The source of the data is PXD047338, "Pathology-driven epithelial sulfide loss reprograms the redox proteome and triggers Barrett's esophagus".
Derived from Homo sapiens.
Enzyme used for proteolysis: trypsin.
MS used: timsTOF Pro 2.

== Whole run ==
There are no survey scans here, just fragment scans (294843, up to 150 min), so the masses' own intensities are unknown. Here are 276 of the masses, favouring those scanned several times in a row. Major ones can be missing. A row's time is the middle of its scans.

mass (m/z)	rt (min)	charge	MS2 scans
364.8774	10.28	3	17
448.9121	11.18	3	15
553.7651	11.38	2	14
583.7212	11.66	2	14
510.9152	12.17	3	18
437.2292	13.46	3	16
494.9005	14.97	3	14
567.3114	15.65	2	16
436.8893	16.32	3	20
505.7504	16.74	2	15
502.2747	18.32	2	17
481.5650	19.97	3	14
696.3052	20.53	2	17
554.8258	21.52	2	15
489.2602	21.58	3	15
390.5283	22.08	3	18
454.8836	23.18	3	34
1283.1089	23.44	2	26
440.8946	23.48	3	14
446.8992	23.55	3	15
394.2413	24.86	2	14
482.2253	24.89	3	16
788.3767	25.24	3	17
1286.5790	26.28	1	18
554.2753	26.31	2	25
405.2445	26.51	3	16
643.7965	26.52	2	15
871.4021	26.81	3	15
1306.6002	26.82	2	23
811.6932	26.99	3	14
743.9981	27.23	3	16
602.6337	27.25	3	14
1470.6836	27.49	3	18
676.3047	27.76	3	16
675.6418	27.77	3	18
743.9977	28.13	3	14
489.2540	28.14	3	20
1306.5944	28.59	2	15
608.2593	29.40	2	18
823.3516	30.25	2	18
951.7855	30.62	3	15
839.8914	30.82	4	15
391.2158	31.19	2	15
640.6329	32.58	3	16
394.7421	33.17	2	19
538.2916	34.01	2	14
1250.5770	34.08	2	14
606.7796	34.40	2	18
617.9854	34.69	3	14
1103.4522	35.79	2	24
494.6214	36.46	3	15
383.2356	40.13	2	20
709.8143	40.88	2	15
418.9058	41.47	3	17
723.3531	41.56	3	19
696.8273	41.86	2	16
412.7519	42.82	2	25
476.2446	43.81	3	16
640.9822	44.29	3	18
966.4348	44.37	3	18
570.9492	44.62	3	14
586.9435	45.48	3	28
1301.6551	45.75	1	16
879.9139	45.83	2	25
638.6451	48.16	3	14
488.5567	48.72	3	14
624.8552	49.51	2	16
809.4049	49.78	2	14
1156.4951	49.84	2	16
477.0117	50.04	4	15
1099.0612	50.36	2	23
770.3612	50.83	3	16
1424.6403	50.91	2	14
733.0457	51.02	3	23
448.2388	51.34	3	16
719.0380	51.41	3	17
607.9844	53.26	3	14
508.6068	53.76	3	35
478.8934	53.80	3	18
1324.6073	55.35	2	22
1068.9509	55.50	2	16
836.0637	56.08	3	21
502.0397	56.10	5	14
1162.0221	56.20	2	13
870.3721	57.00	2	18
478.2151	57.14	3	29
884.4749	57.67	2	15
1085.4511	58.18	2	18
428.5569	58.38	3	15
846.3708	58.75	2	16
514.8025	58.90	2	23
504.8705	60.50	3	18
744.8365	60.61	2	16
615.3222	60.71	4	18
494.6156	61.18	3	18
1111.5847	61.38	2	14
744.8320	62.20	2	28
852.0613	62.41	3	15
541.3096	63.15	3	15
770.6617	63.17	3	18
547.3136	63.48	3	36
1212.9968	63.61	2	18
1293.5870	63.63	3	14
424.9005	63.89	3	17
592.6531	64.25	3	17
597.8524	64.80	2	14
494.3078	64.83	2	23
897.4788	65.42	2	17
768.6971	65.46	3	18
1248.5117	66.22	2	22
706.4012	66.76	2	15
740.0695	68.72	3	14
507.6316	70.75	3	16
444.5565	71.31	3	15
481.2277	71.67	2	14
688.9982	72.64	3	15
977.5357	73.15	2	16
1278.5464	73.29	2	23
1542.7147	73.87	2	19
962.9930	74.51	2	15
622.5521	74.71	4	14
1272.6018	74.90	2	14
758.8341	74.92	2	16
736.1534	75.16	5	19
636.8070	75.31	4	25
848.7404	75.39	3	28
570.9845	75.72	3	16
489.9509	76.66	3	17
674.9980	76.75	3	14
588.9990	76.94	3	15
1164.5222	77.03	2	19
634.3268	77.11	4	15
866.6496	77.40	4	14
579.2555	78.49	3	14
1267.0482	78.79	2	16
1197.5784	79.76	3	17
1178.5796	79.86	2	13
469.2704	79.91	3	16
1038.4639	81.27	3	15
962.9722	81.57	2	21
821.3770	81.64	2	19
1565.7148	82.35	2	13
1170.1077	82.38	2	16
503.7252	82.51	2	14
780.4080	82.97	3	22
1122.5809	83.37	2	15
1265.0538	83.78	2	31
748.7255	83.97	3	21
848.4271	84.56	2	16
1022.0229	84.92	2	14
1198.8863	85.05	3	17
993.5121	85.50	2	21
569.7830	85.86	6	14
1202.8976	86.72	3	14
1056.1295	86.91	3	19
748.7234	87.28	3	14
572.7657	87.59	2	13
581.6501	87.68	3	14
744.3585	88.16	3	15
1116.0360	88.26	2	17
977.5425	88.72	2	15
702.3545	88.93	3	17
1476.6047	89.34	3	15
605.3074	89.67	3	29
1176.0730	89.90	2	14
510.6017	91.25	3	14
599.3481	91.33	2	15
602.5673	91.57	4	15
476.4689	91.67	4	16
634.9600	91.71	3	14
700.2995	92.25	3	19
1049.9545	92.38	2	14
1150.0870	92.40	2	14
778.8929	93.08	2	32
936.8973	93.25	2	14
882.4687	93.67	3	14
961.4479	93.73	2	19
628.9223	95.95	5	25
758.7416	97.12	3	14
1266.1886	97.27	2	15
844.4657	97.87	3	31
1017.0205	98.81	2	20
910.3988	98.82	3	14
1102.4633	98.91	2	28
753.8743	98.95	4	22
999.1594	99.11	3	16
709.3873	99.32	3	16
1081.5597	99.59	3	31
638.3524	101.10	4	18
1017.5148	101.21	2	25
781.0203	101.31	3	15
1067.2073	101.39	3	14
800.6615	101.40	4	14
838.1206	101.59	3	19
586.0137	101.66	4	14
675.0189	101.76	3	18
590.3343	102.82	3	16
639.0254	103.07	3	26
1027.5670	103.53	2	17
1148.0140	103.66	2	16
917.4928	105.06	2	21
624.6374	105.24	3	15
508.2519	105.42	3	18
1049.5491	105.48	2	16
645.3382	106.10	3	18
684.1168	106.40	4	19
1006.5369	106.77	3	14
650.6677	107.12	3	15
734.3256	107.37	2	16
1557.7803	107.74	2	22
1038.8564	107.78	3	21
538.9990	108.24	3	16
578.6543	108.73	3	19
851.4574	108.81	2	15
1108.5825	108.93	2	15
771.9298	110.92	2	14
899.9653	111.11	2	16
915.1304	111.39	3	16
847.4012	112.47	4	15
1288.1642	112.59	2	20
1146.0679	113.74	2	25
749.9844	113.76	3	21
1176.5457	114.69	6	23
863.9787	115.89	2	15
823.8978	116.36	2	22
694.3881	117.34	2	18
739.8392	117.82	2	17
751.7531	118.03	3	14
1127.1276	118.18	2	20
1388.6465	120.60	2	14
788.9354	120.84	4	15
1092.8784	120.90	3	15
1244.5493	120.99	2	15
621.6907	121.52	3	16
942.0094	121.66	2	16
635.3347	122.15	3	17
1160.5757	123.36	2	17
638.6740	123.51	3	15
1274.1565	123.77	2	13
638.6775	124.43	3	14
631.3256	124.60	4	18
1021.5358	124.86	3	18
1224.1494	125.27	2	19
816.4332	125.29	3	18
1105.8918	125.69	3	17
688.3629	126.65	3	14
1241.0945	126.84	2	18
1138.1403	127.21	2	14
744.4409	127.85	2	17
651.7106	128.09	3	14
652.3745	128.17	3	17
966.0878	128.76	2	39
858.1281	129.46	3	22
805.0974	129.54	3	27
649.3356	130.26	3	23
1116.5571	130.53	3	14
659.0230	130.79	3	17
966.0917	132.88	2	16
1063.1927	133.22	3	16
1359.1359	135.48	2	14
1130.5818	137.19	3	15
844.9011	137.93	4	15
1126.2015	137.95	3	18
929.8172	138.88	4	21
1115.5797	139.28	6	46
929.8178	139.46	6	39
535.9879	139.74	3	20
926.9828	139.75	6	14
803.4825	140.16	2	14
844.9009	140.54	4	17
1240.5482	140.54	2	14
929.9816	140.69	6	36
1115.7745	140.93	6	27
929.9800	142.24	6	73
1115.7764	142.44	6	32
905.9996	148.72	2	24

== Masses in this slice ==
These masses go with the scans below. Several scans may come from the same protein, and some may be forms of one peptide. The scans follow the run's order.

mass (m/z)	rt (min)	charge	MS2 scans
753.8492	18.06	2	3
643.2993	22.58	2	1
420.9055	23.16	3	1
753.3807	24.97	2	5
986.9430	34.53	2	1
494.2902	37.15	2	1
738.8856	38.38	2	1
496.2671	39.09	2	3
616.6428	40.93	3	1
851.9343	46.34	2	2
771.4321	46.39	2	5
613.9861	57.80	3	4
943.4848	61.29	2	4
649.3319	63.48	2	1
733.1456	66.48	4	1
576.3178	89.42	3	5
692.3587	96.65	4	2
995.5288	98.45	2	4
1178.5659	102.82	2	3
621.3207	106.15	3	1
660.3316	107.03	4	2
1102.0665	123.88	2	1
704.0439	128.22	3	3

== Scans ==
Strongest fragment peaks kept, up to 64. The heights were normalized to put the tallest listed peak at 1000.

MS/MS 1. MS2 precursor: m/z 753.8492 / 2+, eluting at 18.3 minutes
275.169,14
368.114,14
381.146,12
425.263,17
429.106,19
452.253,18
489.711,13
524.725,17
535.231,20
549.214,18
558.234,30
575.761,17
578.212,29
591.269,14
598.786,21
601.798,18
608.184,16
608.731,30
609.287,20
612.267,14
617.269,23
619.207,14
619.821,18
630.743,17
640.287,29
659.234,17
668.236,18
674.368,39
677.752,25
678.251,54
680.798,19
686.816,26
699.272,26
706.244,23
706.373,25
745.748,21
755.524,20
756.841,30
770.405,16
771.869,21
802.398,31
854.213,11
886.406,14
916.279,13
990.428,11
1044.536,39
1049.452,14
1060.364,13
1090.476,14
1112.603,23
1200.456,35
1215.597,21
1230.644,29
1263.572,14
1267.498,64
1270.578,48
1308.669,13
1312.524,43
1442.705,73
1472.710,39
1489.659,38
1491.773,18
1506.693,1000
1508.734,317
Fragment matches: parent = 1506.693, y10 = 1044.536, y8 = 802.398, b12 2+ = 680.798, y2 = 275.169
Potential peptides:
1) M(+15.99)EWNKEAAANAQK, highly likely, 90%

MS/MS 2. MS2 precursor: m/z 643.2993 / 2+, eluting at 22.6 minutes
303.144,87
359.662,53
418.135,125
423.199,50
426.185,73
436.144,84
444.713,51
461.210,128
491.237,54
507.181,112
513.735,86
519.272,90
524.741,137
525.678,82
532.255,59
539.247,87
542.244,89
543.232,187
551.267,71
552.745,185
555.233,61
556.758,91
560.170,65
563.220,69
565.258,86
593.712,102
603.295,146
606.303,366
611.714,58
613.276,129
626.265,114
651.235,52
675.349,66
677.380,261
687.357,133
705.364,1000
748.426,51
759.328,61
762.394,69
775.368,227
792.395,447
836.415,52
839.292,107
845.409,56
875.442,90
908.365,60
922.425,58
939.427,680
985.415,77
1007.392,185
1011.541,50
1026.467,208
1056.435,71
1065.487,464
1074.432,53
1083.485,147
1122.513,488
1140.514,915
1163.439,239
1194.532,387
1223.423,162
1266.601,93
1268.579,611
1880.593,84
Fragment matches: no assignments
Potential peptides: unassigned

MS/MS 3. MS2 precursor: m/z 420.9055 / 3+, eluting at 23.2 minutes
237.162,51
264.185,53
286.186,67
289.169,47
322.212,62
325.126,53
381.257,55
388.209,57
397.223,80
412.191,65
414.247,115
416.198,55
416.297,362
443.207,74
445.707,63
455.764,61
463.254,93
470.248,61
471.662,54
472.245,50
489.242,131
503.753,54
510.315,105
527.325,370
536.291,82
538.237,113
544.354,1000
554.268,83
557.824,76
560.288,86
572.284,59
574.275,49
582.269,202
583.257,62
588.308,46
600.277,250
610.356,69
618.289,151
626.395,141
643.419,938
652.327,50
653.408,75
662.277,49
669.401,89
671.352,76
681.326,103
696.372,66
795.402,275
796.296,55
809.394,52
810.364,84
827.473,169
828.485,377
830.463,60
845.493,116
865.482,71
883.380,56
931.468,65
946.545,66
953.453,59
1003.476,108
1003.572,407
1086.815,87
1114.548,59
Fragment matches: y4 = 544.354, y5 = 643.419, y8 = 1003.572, y6-NH3 = 828.485, y4-NH3 = 527.325, y3 = 416.297, b5-H2O = 600.277, b5 = 618.289, y5-NH3 = 626.395, internal KGTW(+15.99) = 489.242, y6 = 845.493, y9-NH3 2+ = 557.824, y2-NH3 = 286.186, y7 = 946.545, y5 2+ = 322.212
Potential peptides:
1) EKGTW(+15.99)VQLKR, highly likely, 90%

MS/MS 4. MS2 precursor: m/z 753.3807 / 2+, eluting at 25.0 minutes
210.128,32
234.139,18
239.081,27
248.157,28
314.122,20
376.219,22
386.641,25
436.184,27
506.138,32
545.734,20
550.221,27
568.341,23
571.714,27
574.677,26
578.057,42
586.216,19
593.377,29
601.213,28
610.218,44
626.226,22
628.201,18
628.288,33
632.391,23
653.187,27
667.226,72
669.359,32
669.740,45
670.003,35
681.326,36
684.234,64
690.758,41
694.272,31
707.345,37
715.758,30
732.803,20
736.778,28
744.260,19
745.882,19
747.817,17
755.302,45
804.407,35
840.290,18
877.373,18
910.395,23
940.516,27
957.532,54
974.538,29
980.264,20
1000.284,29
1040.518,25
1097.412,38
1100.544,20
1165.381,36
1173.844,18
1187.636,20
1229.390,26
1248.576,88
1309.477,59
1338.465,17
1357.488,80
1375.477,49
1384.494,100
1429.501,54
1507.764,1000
Fragment matches: no assignments
Potential peptides: no peptide assigned

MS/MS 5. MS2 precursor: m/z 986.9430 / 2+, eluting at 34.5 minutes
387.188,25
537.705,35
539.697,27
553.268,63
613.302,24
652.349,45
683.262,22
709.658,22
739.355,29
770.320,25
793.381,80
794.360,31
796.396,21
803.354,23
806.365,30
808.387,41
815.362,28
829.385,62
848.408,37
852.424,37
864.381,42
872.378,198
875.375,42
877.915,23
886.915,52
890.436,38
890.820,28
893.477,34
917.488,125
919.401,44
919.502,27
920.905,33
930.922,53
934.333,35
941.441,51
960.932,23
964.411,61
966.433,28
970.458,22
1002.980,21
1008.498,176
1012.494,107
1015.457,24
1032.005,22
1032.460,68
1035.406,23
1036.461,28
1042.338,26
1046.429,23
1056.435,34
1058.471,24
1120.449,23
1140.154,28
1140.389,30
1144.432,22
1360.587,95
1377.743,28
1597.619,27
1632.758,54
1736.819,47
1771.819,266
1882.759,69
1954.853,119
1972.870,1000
Fragment matches: y18 = 1771.819, y14 = 1360.587, y5 = 553.268, y17-NH3 2+ = 829.385, y6 = 652.349, y19-H2O 2+ = 920.905, y16 2+ = 794.360, b8-NH3 = 770.320, b6 = 613.302, y8 = 796.396
Potential peptides:
1) NSPSNLSSSSDTGSVGGTYR, highly likely, 90%

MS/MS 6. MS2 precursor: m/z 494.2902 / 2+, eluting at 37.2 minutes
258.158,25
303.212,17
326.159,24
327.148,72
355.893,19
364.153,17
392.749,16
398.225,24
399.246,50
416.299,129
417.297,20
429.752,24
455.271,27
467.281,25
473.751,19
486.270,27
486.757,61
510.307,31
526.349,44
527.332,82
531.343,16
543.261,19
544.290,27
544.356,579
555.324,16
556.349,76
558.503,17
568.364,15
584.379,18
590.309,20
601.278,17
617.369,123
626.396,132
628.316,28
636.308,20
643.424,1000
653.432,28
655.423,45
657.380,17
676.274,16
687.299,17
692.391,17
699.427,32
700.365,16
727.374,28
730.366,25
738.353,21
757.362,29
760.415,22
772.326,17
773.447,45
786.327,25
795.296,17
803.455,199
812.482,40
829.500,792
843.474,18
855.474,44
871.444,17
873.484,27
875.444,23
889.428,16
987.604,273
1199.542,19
Against scan 3, the neutral mass is about 273.13 Da lighter. Shared peaks include scan 3's y3, y4 and y5.
Fragment matches: y5 = 643.424, y6 = 829.500, y4 = 544.356, y5-NH3 = 626.396, y3 = 416.299, y4-NH3 = 527.332, b3-H2O = 327.148, y4-H2O = 526.349, y6-NH3 = 812.482, b7-H2O 2+ = 398.225, y2 = 303.212
Potential peptides:
1) GTWVQLKR, almost certain, 99%

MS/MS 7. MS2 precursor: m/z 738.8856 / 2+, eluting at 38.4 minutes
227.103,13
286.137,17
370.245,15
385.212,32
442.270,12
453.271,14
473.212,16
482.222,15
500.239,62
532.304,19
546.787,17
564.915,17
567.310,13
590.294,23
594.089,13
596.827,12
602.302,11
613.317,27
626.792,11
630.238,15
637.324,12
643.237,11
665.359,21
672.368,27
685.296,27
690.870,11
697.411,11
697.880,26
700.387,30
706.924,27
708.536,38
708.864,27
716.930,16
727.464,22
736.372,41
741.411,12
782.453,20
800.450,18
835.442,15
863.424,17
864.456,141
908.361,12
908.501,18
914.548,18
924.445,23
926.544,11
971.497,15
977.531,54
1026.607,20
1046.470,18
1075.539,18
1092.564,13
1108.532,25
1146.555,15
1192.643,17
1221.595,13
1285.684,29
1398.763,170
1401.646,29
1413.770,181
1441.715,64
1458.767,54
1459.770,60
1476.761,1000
Fragment matches: parent = 1476.761, y8 = 864.456, b5 = 500.239, y9 = 977.531, y7 = 736.372, b4 = 385.212, y7-CH4SO = 672.368, b6 = 613.317, y5 = 532.304, y10-NH3 = 1075.539, y10 2+ = 546.787, b3 = 286.137, b5-H2O = 482.222, y10 = 1092.564, b7 = 741.411
Potential peptides:
1) GDIVDIKGM(+15.99)GTVQK, highly likely, 90%

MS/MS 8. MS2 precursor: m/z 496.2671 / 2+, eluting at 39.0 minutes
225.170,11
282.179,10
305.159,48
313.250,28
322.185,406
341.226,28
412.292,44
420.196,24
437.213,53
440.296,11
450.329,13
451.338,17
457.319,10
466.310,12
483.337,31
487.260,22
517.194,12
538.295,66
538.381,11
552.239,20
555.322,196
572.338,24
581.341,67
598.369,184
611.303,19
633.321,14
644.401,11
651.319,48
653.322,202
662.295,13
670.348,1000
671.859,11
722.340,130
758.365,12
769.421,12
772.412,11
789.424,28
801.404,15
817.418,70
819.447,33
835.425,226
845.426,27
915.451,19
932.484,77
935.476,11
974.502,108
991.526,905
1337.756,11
Fragment matches: b7 = 670.348, parent = 991.526, y2 = 322.185, b6 = 555.322, b8 = 817.418, y3 = 437.213, y2-NH3 = 305.159, y5 = 651.319, b4 = 341.226, a8 = 789.424, y3-NH3 = 420.196, parent-H2O 2+ = 487.260, y4 = 552.239, b5 = 440.296
Potential peptides:
1) GGLLVDDFR, highly likely, 95%

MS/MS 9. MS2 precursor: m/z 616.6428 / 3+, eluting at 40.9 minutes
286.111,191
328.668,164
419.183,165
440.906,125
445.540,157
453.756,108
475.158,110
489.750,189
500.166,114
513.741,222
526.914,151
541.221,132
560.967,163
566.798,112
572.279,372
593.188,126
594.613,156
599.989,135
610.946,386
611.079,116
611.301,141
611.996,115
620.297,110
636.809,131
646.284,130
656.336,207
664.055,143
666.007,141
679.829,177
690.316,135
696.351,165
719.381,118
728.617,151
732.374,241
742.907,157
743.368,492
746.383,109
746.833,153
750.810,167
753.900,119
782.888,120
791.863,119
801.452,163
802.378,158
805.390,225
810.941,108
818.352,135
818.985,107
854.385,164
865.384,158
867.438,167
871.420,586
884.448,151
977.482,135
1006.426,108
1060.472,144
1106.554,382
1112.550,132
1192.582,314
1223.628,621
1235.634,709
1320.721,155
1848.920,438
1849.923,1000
Fragment matches: b6 = 743.368, b5 = 656.336, y6 2+ = 328.668, y14 2+ = 802.378
Potential peptides:
1) LQWEVSFELGTPGPER at M+3, less likely, 25%

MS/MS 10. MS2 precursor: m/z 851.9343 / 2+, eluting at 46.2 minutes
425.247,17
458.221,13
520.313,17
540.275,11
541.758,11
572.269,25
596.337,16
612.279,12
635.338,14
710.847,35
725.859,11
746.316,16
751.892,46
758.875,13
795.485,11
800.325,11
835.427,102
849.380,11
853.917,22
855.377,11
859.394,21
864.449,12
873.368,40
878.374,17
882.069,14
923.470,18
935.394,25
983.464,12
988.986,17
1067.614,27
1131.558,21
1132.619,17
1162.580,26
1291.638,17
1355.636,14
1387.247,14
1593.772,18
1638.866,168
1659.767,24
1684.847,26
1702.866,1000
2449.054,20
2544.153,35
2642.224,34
Fragment matches: parent = 1702.866, y13 2+ = 751.892, b5 = 572.269, y4 = 520.313, y5 = 635.338, b4 = 458.221, y7 = 864.449
Potential peptides:
1) AEKENPGLTQDIIM(+15.99)K, highly likely, 90%

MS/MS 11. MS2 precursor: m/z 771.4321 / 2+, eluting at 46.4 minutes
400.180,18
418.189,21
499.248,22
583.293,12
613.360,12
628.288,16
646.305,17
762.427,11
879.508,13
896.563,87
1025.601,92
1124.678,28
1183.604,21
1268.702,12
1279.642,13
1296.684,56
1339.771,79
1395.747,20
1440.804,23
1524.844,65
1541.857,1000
Fragment matches: parent = 1541.857, y9 = 1025.601, y8 = 896.563, y12 = 1339.771, b12 = 1296.684, y10 = 1124.678, y13 = 1440.804, b5-H2O = 499.248, b11 = 1183.604, b4 = 418.189, b13 = 1395.747, b4-H2O = 400.180, b6 = 646.305, b6-H2O = 628.288, b12-NH3 = 1279.642, b11-H2O 2+ = 583.293, y11 2+ = 613.360, parent-H2O 2+ = 762.427
Potential peptides:
1) TTNTVEPLRGNLVK, almost certain, 99%

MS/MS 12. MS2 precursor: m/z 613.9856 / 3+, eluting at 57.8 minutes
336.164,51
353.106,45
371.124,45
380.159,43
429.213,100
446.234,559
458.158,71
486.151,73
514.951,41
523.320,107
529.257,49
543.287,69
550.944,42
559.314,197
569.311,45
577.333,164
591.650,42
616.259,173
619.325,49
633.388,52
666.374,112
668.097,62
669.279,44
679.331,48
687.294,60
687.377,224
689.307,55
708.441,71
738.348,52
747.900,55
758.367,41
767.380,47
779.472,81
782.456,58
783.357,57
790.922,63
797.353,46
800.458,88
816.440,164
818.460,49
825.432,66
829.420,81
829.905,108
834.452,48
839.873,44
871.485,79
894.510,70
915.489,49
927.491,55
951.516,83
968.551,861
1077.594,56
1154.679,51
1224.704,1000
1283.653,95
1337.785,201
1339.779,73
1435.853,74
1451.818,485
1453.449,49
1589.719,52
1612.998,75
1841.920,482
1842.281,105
Fragment matches: y12 = 1224.704, y9 = 968.551, y4 = 446.234, y14 = 1451.818, y6 = 687.377, y13 = 1337.785, y5 = 559.314, b6 = 616.259, y11 2+ = 577.333, internal PALQI = 523.320, y4-NH3 = 429.213, y7 = 800.458, y9-NH3 = 951.516, y8 = 871.485, b5-NH3 = 486.151, b7 = 687.294, y7-H2O = 782.456, y16 2+ = 834.452, b4-H2O = 371.124, b7-H2O = 669.279
Potential peptides:
1) DGSENLAGKPALQIPSSR, almost certain, 99%

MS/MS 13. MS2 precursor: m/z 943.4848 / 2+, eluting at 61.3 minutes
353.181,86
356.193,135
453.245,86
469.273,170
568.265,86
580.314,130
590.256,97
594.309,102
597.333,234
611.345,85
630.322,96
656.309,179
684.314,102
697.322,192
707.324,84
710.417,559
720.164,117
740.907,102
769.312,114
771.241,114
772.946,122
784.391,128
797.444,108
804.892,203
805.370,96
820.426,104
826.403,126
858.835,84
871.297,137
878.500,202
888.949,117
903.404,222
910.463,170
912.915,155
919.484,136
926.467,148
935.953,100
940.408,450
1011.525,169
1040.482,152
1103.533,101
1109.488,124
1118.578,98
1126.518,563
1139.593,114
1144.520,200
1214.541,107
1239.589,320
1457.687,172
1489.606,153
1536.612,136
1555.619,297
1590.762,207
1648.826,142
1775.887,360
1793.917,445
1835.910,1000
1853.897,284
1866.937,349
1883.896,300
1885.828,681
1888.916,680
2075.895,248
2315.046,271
Fragment matches: no assignments
Potential peptides: not identified

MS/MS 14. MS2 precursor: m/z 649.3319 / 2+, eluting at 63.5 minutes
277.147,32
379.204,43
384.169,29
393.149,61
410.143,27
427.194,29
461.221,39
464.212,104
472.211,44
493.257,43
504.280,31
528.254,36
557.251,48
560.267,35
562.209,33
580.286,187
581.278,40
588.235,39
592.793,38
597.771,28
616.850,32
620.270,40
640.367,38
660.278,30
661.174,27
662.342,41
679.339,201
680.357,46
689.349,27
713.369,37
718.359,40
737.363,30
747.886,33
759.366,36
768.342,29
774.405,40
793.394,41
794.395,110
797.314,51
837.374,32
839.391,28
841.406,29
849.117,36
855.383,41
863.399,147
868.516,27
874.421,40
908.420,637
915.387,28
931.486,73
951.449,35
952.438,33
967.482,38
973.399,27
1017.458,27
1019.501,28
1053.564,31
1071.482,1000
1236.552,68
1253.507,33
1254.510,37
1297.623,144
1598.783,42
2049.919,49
Fragment matches: y9 = 1071.482, y8 = 908.420, y6 = 679.339, y5 = 580.286, y4 = 493.257, y3 = 379.204, y7 = 793.394, y10 2+ = 592.793
Potential peptides:
1) LLYN(+0.98)NVSNFGR, more likely than not, 80%
2) LLYNN(+0.98)VSNFGR, less likely, 20%
The site of the modification is ambiguous.

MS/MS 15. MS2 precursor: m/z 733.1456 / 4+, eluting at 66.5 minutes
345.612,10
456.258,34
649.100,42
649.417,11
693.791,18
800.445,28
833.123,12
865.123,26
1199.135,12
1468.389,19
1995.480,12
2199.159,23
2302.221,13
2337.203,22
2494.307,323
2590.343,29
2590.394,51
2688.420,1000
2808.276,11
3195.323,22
Fragment matches: y26 = 2688.420, y24 = 2494.307, y4 = 456.258, y21 = 2199.159, y23 2+ = 1199.135
Potential peptides:
1) GLAPPPPTSASPSLLSNRPPPPARDPPSR, about even, 60%

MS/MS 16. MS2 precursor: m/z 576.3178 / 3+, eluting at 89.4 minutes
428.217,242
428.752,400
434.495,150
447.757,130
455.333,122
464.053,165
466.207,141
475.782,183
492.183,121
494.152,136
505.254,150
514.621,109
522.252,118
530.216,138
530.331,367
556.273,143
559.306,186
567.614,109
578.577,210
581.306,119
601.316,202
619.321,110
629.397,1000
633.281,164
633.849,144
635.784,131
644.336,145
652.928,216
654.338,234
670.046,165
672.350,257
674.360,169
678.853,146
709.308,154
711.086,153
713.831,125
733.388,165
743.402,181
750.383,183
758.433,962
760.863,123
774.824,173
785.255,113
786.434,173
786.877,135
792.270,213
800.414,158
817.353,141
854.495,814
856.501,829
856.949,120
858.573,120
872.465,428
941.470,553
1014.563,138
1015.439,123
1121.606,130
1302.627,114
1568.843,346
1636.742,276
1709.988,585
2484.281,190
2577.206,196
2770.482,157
Fragment matches: y5 = 629.397, y6 = 758.433, b8 = 872.465, y4 = 530.331, b6 = 672.350, b8-NH3 2+ = 428.217, b6-H2O = 654.338, b5 = 601.316
Potential peptides:
1) TKLEEALSPEVLELR, highly likely, 90%

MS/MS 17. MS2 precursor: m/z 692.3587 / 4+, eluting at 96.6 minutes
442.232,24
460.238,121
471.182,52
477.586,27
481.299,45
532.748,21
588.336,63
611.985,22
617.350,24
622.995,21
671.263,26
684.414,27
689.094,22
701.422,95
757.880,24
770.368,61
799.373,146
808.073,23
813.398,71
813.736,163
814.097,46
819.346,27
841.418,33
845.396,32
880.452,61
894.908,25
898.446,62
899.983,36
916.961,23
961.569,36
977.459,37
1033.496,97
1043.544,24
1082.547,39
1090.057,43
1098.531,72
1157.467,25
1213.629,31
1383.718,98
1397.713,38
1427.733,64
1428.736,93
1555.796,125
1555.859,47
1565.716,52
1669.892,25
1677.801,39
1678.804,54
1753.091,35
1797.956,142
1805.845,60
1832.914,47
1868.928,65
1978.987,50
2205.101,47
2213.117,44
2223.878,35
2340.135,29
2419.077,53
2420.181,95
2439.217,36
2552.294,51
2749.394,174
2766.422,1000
Fragment matches: parent = 2766.422, y21 3+ 13C = 813.736, b7 = 799.373, y15 = 1797.956, y13 = 1555.796, y4 = 460.238, b18 2+ = 1033.496, y21-H2O = 2420.181, y6 = 701.422, y12 13C = 1428.736, b10 = 1098.531, y21 3+ = 813.398, y12 = 1427.733, y5 = 588.336, b8 = 898.446, b8-H2O = 880.452, b16 = 1805.845, y8 2+ = 481.299, b19 2+ = 1090.057, y8 = 961.569, b16-NH3 2+ = 894.908, y4-H2O = 442.232
Potential peptides:
1) KSLPEEDVAEIQHAEEFLIKPESK, highly likely, 90%

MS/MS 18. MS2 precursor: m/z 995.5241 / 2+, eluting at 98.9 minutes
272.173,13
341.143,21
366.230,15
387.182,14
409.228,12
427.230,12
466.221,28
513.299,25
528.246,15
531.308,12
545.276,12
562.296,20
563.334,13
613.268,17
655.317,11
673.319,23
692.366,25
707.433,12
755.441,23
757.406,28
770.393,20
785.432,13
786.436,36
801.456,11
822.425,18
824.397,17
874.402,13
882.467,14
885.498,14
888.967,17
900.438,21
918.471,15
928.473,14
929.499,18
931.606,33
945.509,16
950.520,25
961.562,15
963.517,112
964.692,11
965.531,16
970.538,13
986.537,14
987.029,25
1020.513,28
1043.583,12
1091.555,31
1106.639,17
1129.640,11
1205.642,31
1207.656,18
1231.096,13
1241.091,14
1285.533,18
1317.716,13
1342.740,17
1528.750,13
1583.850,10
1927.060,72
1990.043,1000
Fragment matches: parent = 1990.043, y9 = 1091.555, y8 = 1020.513, y5 = 692.366, b9-NH3 = 882.467, b10 = 970.538, y11 = 1317.716, y4 = 563.334, b6 = 545.276, b7-H2O = 655.317
Potential peptides:
1) M(+15.99)VGGIAQIIAAQEEM(+15.99)LRK, highly likely, 90%

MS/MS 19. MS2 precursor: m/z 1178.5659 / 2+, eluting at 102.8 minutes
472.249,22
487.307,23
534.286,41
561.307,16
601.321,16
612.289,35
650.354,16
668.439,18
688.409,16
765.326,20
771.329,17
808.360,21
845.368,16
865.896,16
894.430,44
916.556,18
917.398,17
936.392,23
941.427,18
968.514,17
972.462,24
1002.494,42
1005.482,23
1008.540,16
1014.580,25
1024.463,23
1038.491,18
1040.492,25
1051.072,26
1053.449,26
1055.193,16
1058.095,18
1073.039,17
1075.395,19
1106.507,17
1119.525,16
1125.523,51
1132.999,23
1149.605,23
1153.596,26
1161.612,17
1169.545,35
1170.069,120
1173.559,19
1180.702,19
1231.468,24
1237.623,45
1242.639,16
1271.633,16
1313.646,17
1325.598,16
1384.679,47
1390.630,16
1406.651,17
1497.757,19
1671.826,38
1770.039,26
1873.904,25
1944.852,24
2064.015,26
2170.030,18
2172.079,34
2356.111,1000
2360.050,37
Fragment matches: parent-NH3 2+ = 1170.069, y11 = 1384.679, y10 = 1237.623, y7 = 894.430, b6-H2O = 612.289, parent-H2O 2+ = 1169.545, b9 = 972.462, y4 = 487.307, y8-H2O = 1005.482, y12 = 1497.757, y18 = 2170.030, y9-H2O = 1106.507, y5 = 650.354, b10 = 1119.525
Potential peptides:
1) SVNESLN(+0.98)NLFITEEDYQALR, about even, 40%
2) SVNESLNN(+0.98)LFITEEDYQALR, less likely, 35%
3) SVN(+0.98)ESLNNLFITEEDYQALR, less likely, 10%
The site of the modification is ambiguous.

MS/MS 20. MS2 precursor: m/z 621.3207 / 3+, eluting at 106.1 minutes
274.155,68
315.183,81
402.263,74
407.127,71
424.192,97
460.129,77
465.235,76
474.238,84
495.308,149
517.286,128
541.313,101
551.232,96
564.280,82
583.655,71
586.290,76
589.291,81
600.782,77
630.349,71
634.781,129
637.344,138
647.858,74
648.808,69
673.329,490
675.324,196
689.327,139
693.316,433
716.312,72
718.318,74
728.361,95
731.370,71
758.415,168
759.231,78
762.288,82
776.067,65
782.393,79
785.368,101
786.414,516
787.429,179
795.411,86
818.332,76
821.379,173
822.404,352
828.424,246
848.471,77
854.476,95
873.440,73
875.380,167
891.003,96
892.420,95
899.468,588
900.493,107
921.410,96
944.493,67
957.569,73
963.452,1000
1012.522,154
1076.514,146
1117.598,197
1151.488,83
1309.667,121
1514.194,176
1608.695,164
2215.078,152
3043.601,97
Against scan 18, the neutral mass is about 128.09 Da lighter. Shifted by that mass: that scan's y5 to 564.280 (y4 here), y8 to 892.420 (y7 here), y9 to 963.452 (y8 here).
Fragment matches: y8 = 963.452, b8 = 786.414, b7 = 673.329, y5 = 693.316, y6 = 821.379, a8 = 758.415, y7-NH3 = 875.380, y7 = 892.420, b5 = 474.238, y4 = 564.280
Potential peptides:
1) M(+15.99)VGGIAQIIAAQEEM(+15.99)LR, almost certain, 99%

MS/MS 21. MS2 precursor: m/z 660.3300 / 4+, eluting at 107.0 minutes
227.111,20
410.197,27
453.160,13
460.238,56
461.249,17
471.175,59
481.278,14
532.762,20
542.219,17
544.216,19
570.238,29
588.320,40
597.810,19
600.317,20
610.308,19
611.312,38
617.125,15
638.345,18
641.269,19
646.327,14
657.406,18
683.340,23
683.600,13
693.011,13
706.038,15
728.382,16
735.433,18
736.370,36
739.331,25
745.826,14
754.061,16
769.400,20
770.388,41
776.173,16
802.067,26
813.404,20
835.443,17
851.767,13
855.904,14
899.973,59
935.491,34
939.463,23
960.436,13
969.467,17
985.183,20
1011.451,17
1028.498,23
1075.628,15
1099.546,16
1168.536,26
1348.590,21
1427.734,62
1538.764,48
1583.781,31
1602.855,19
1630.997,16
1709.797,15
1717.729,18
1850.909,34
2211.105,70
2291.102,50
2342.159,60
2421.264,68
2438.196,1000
Against scan 17, this peptide measures about 128.11 Da lighter. The peaks in common include that scan's y4, y12 and y21 3+.
Fragment matches: y21 = 2438.196, y12 = 1427.734, y4 = 460.238, y13-NH3 = 1538.764, internal PEEDV = 570.238, y21 3+ = 813.404, y13-H2O 2+ = 769.400, y21 4+ = 610.308
Potential peptides:
1) SLPEEDVAEIQHAEEFLIKPESK, about even, 60%

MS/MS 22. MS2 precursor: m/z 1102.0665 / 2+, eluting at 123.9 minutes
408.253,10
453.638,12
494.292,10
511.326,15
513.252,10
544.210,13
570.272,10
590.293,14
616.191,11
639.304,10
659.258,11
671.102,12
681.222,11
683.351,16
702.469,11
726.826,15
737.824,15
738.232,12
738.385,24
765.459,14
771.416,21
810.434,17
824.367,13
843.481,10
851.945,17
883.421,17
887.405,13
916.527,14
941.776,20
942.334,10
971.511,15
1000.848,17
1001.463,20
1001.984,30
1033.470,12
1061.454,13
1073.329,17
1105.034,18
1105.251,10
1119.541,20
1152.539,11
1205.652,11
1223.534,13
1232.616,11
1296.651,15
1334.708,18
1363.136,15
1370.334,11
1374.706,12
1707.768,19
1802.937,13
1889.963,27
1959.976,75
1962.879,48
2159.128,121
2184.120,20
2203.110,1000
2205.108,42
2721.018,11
Fragment matches: parent = 2203.110, b10 = 1119.541, y12 = 1334.708, b6 = 683.351, y9 = 971.511, b11 = 1232.616, b5 = 570.272, y4 = 494.292
Potential peptides:
1) LPETELGEYSLGGYSISFLK, highly likely, 90%

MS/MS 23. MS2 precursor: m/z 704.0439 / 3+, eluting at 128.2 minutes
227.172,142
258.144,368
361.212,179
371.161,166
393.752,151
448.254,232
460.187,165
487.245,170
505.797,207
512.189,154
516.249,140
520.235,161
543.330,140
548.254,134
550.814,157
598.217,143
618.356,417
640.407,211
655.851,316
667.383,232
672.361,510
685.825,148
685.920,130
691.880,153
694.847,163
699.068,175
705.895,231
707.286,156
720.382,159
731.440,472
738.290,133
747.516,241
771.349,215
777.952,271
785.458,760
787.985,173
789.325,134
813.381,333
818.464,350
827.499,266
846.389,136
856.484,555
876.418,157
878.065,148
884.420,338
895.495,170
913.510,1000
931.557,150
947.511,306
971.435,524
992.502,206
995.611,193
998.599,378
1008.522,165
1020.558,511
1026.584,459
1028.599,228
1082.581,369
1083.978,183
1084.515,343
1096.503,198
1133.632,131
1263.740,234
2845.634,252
Fragment matches: b9 = 913.510, b7 = 785.458, b8 = 856.484, y8 = 971.435, b6 = 672.361, b10 = 1026.584, a10 = 998.599, y2-NH3 = 258.144, y9 = 1084.515, y7 = 884.420, y6 = 813.381, b9-H2O 2+ = 448.254, b9-H2O = 895.495, internal EYVQ = 520.235, b5 = 543.330
Potential peptides:
1) RSIVSELAGLLSAM(+15.99)EYVQK, almost certain, 99%

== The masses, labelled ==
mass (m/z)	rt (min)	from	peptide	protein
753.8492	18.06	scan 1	M(+15.99)EWNKEAAANAQK	CRISP3
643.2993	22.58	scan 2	unknown	-
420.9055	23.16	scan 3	EKGTW(+15.99)VQLKR	RPL21
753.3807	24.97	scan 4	unknown	-
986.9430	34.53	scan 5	NSPSNLSSSSDTGSVGGTYR	SIPA1L1
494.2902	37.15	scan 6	GTWVQLKR	RPL21
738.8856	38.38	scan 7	GDIVDIKGM(+15.99)GTVQK	RPL21
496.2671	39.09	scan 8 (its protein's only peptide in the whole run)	GGLLVDDFR	JPH3 (rests on one peptide)
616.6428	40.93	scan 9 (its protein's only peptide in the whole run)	LQWEVSFELGTPGPER at M+3 (only a guess)	VWA5B1, if the peptide is right (rests on one peptide)
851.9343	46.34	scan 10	AEKENPGLTQDIIM(+15.99)K	PDCD10
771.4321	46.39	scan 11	TTNTVEPLRGNLVK	LY6D
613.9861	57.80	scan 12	DGSENLAGKPALQIPSSR	WIPF2
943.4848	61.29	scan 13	unknown	-
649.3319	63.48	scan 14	LLYN(+0.98)NVSNFGR (site uncertain)	CLTC
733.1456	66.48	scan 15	GLAPPPPTSASPSLLSNRPPPPARDPPSR (uncertain)	WIPF2, if the peptide is right
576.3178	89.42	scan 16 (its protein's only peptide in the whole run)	TKLEEALSPEVLELR	BOLA1 (rests on one peptide)
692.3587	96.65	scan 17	KSLPEEDVAEIQHAEEFLIKPESK	DKC1
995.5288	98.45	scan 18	M(+15.99)VGGIAQIIAAQEEM(+15.99)LRK	TLN1
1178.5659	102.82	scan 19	SVNESLN(+0.98)NLFITEEDYQALR (site uncertain)	CLTC
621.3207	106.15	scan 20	M(+15.99)VGGIAQIIAAQEEM(+15.99)LR	TLN1
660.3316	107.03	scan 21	SLPEEDVAEIQHAEEFLIKPESK (uncertain)	DKC1, if the peptide is right
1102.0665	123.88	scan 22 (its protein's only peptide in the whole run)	LPETELGEYSLGGYSISFLK	UBL7 (rests on one peptide)
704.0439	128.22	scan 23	RSIVSELAGLLSAM(+15.99)EYVQK	STAT3

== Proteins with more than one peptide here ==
- Scans 3, 6 and 7: 3 peptides of Large ribosomal subunit protein eL21 (RPL21, P46778). These scans cover residues 37-50 and 121-130 of its 160 residues.
- Scans 14 and 19: 2 peptides of Clathrin heavy chain 1 (CLTC, Q00610). These scans cover residues 1216-1226 and 1462-1481 of its 1675 residues.
- Scans 18 and 20: 2 peptides of Talin-1 (TLN1, Q9Y490). These scans cover residues 2494-2511 of its 2541 residues.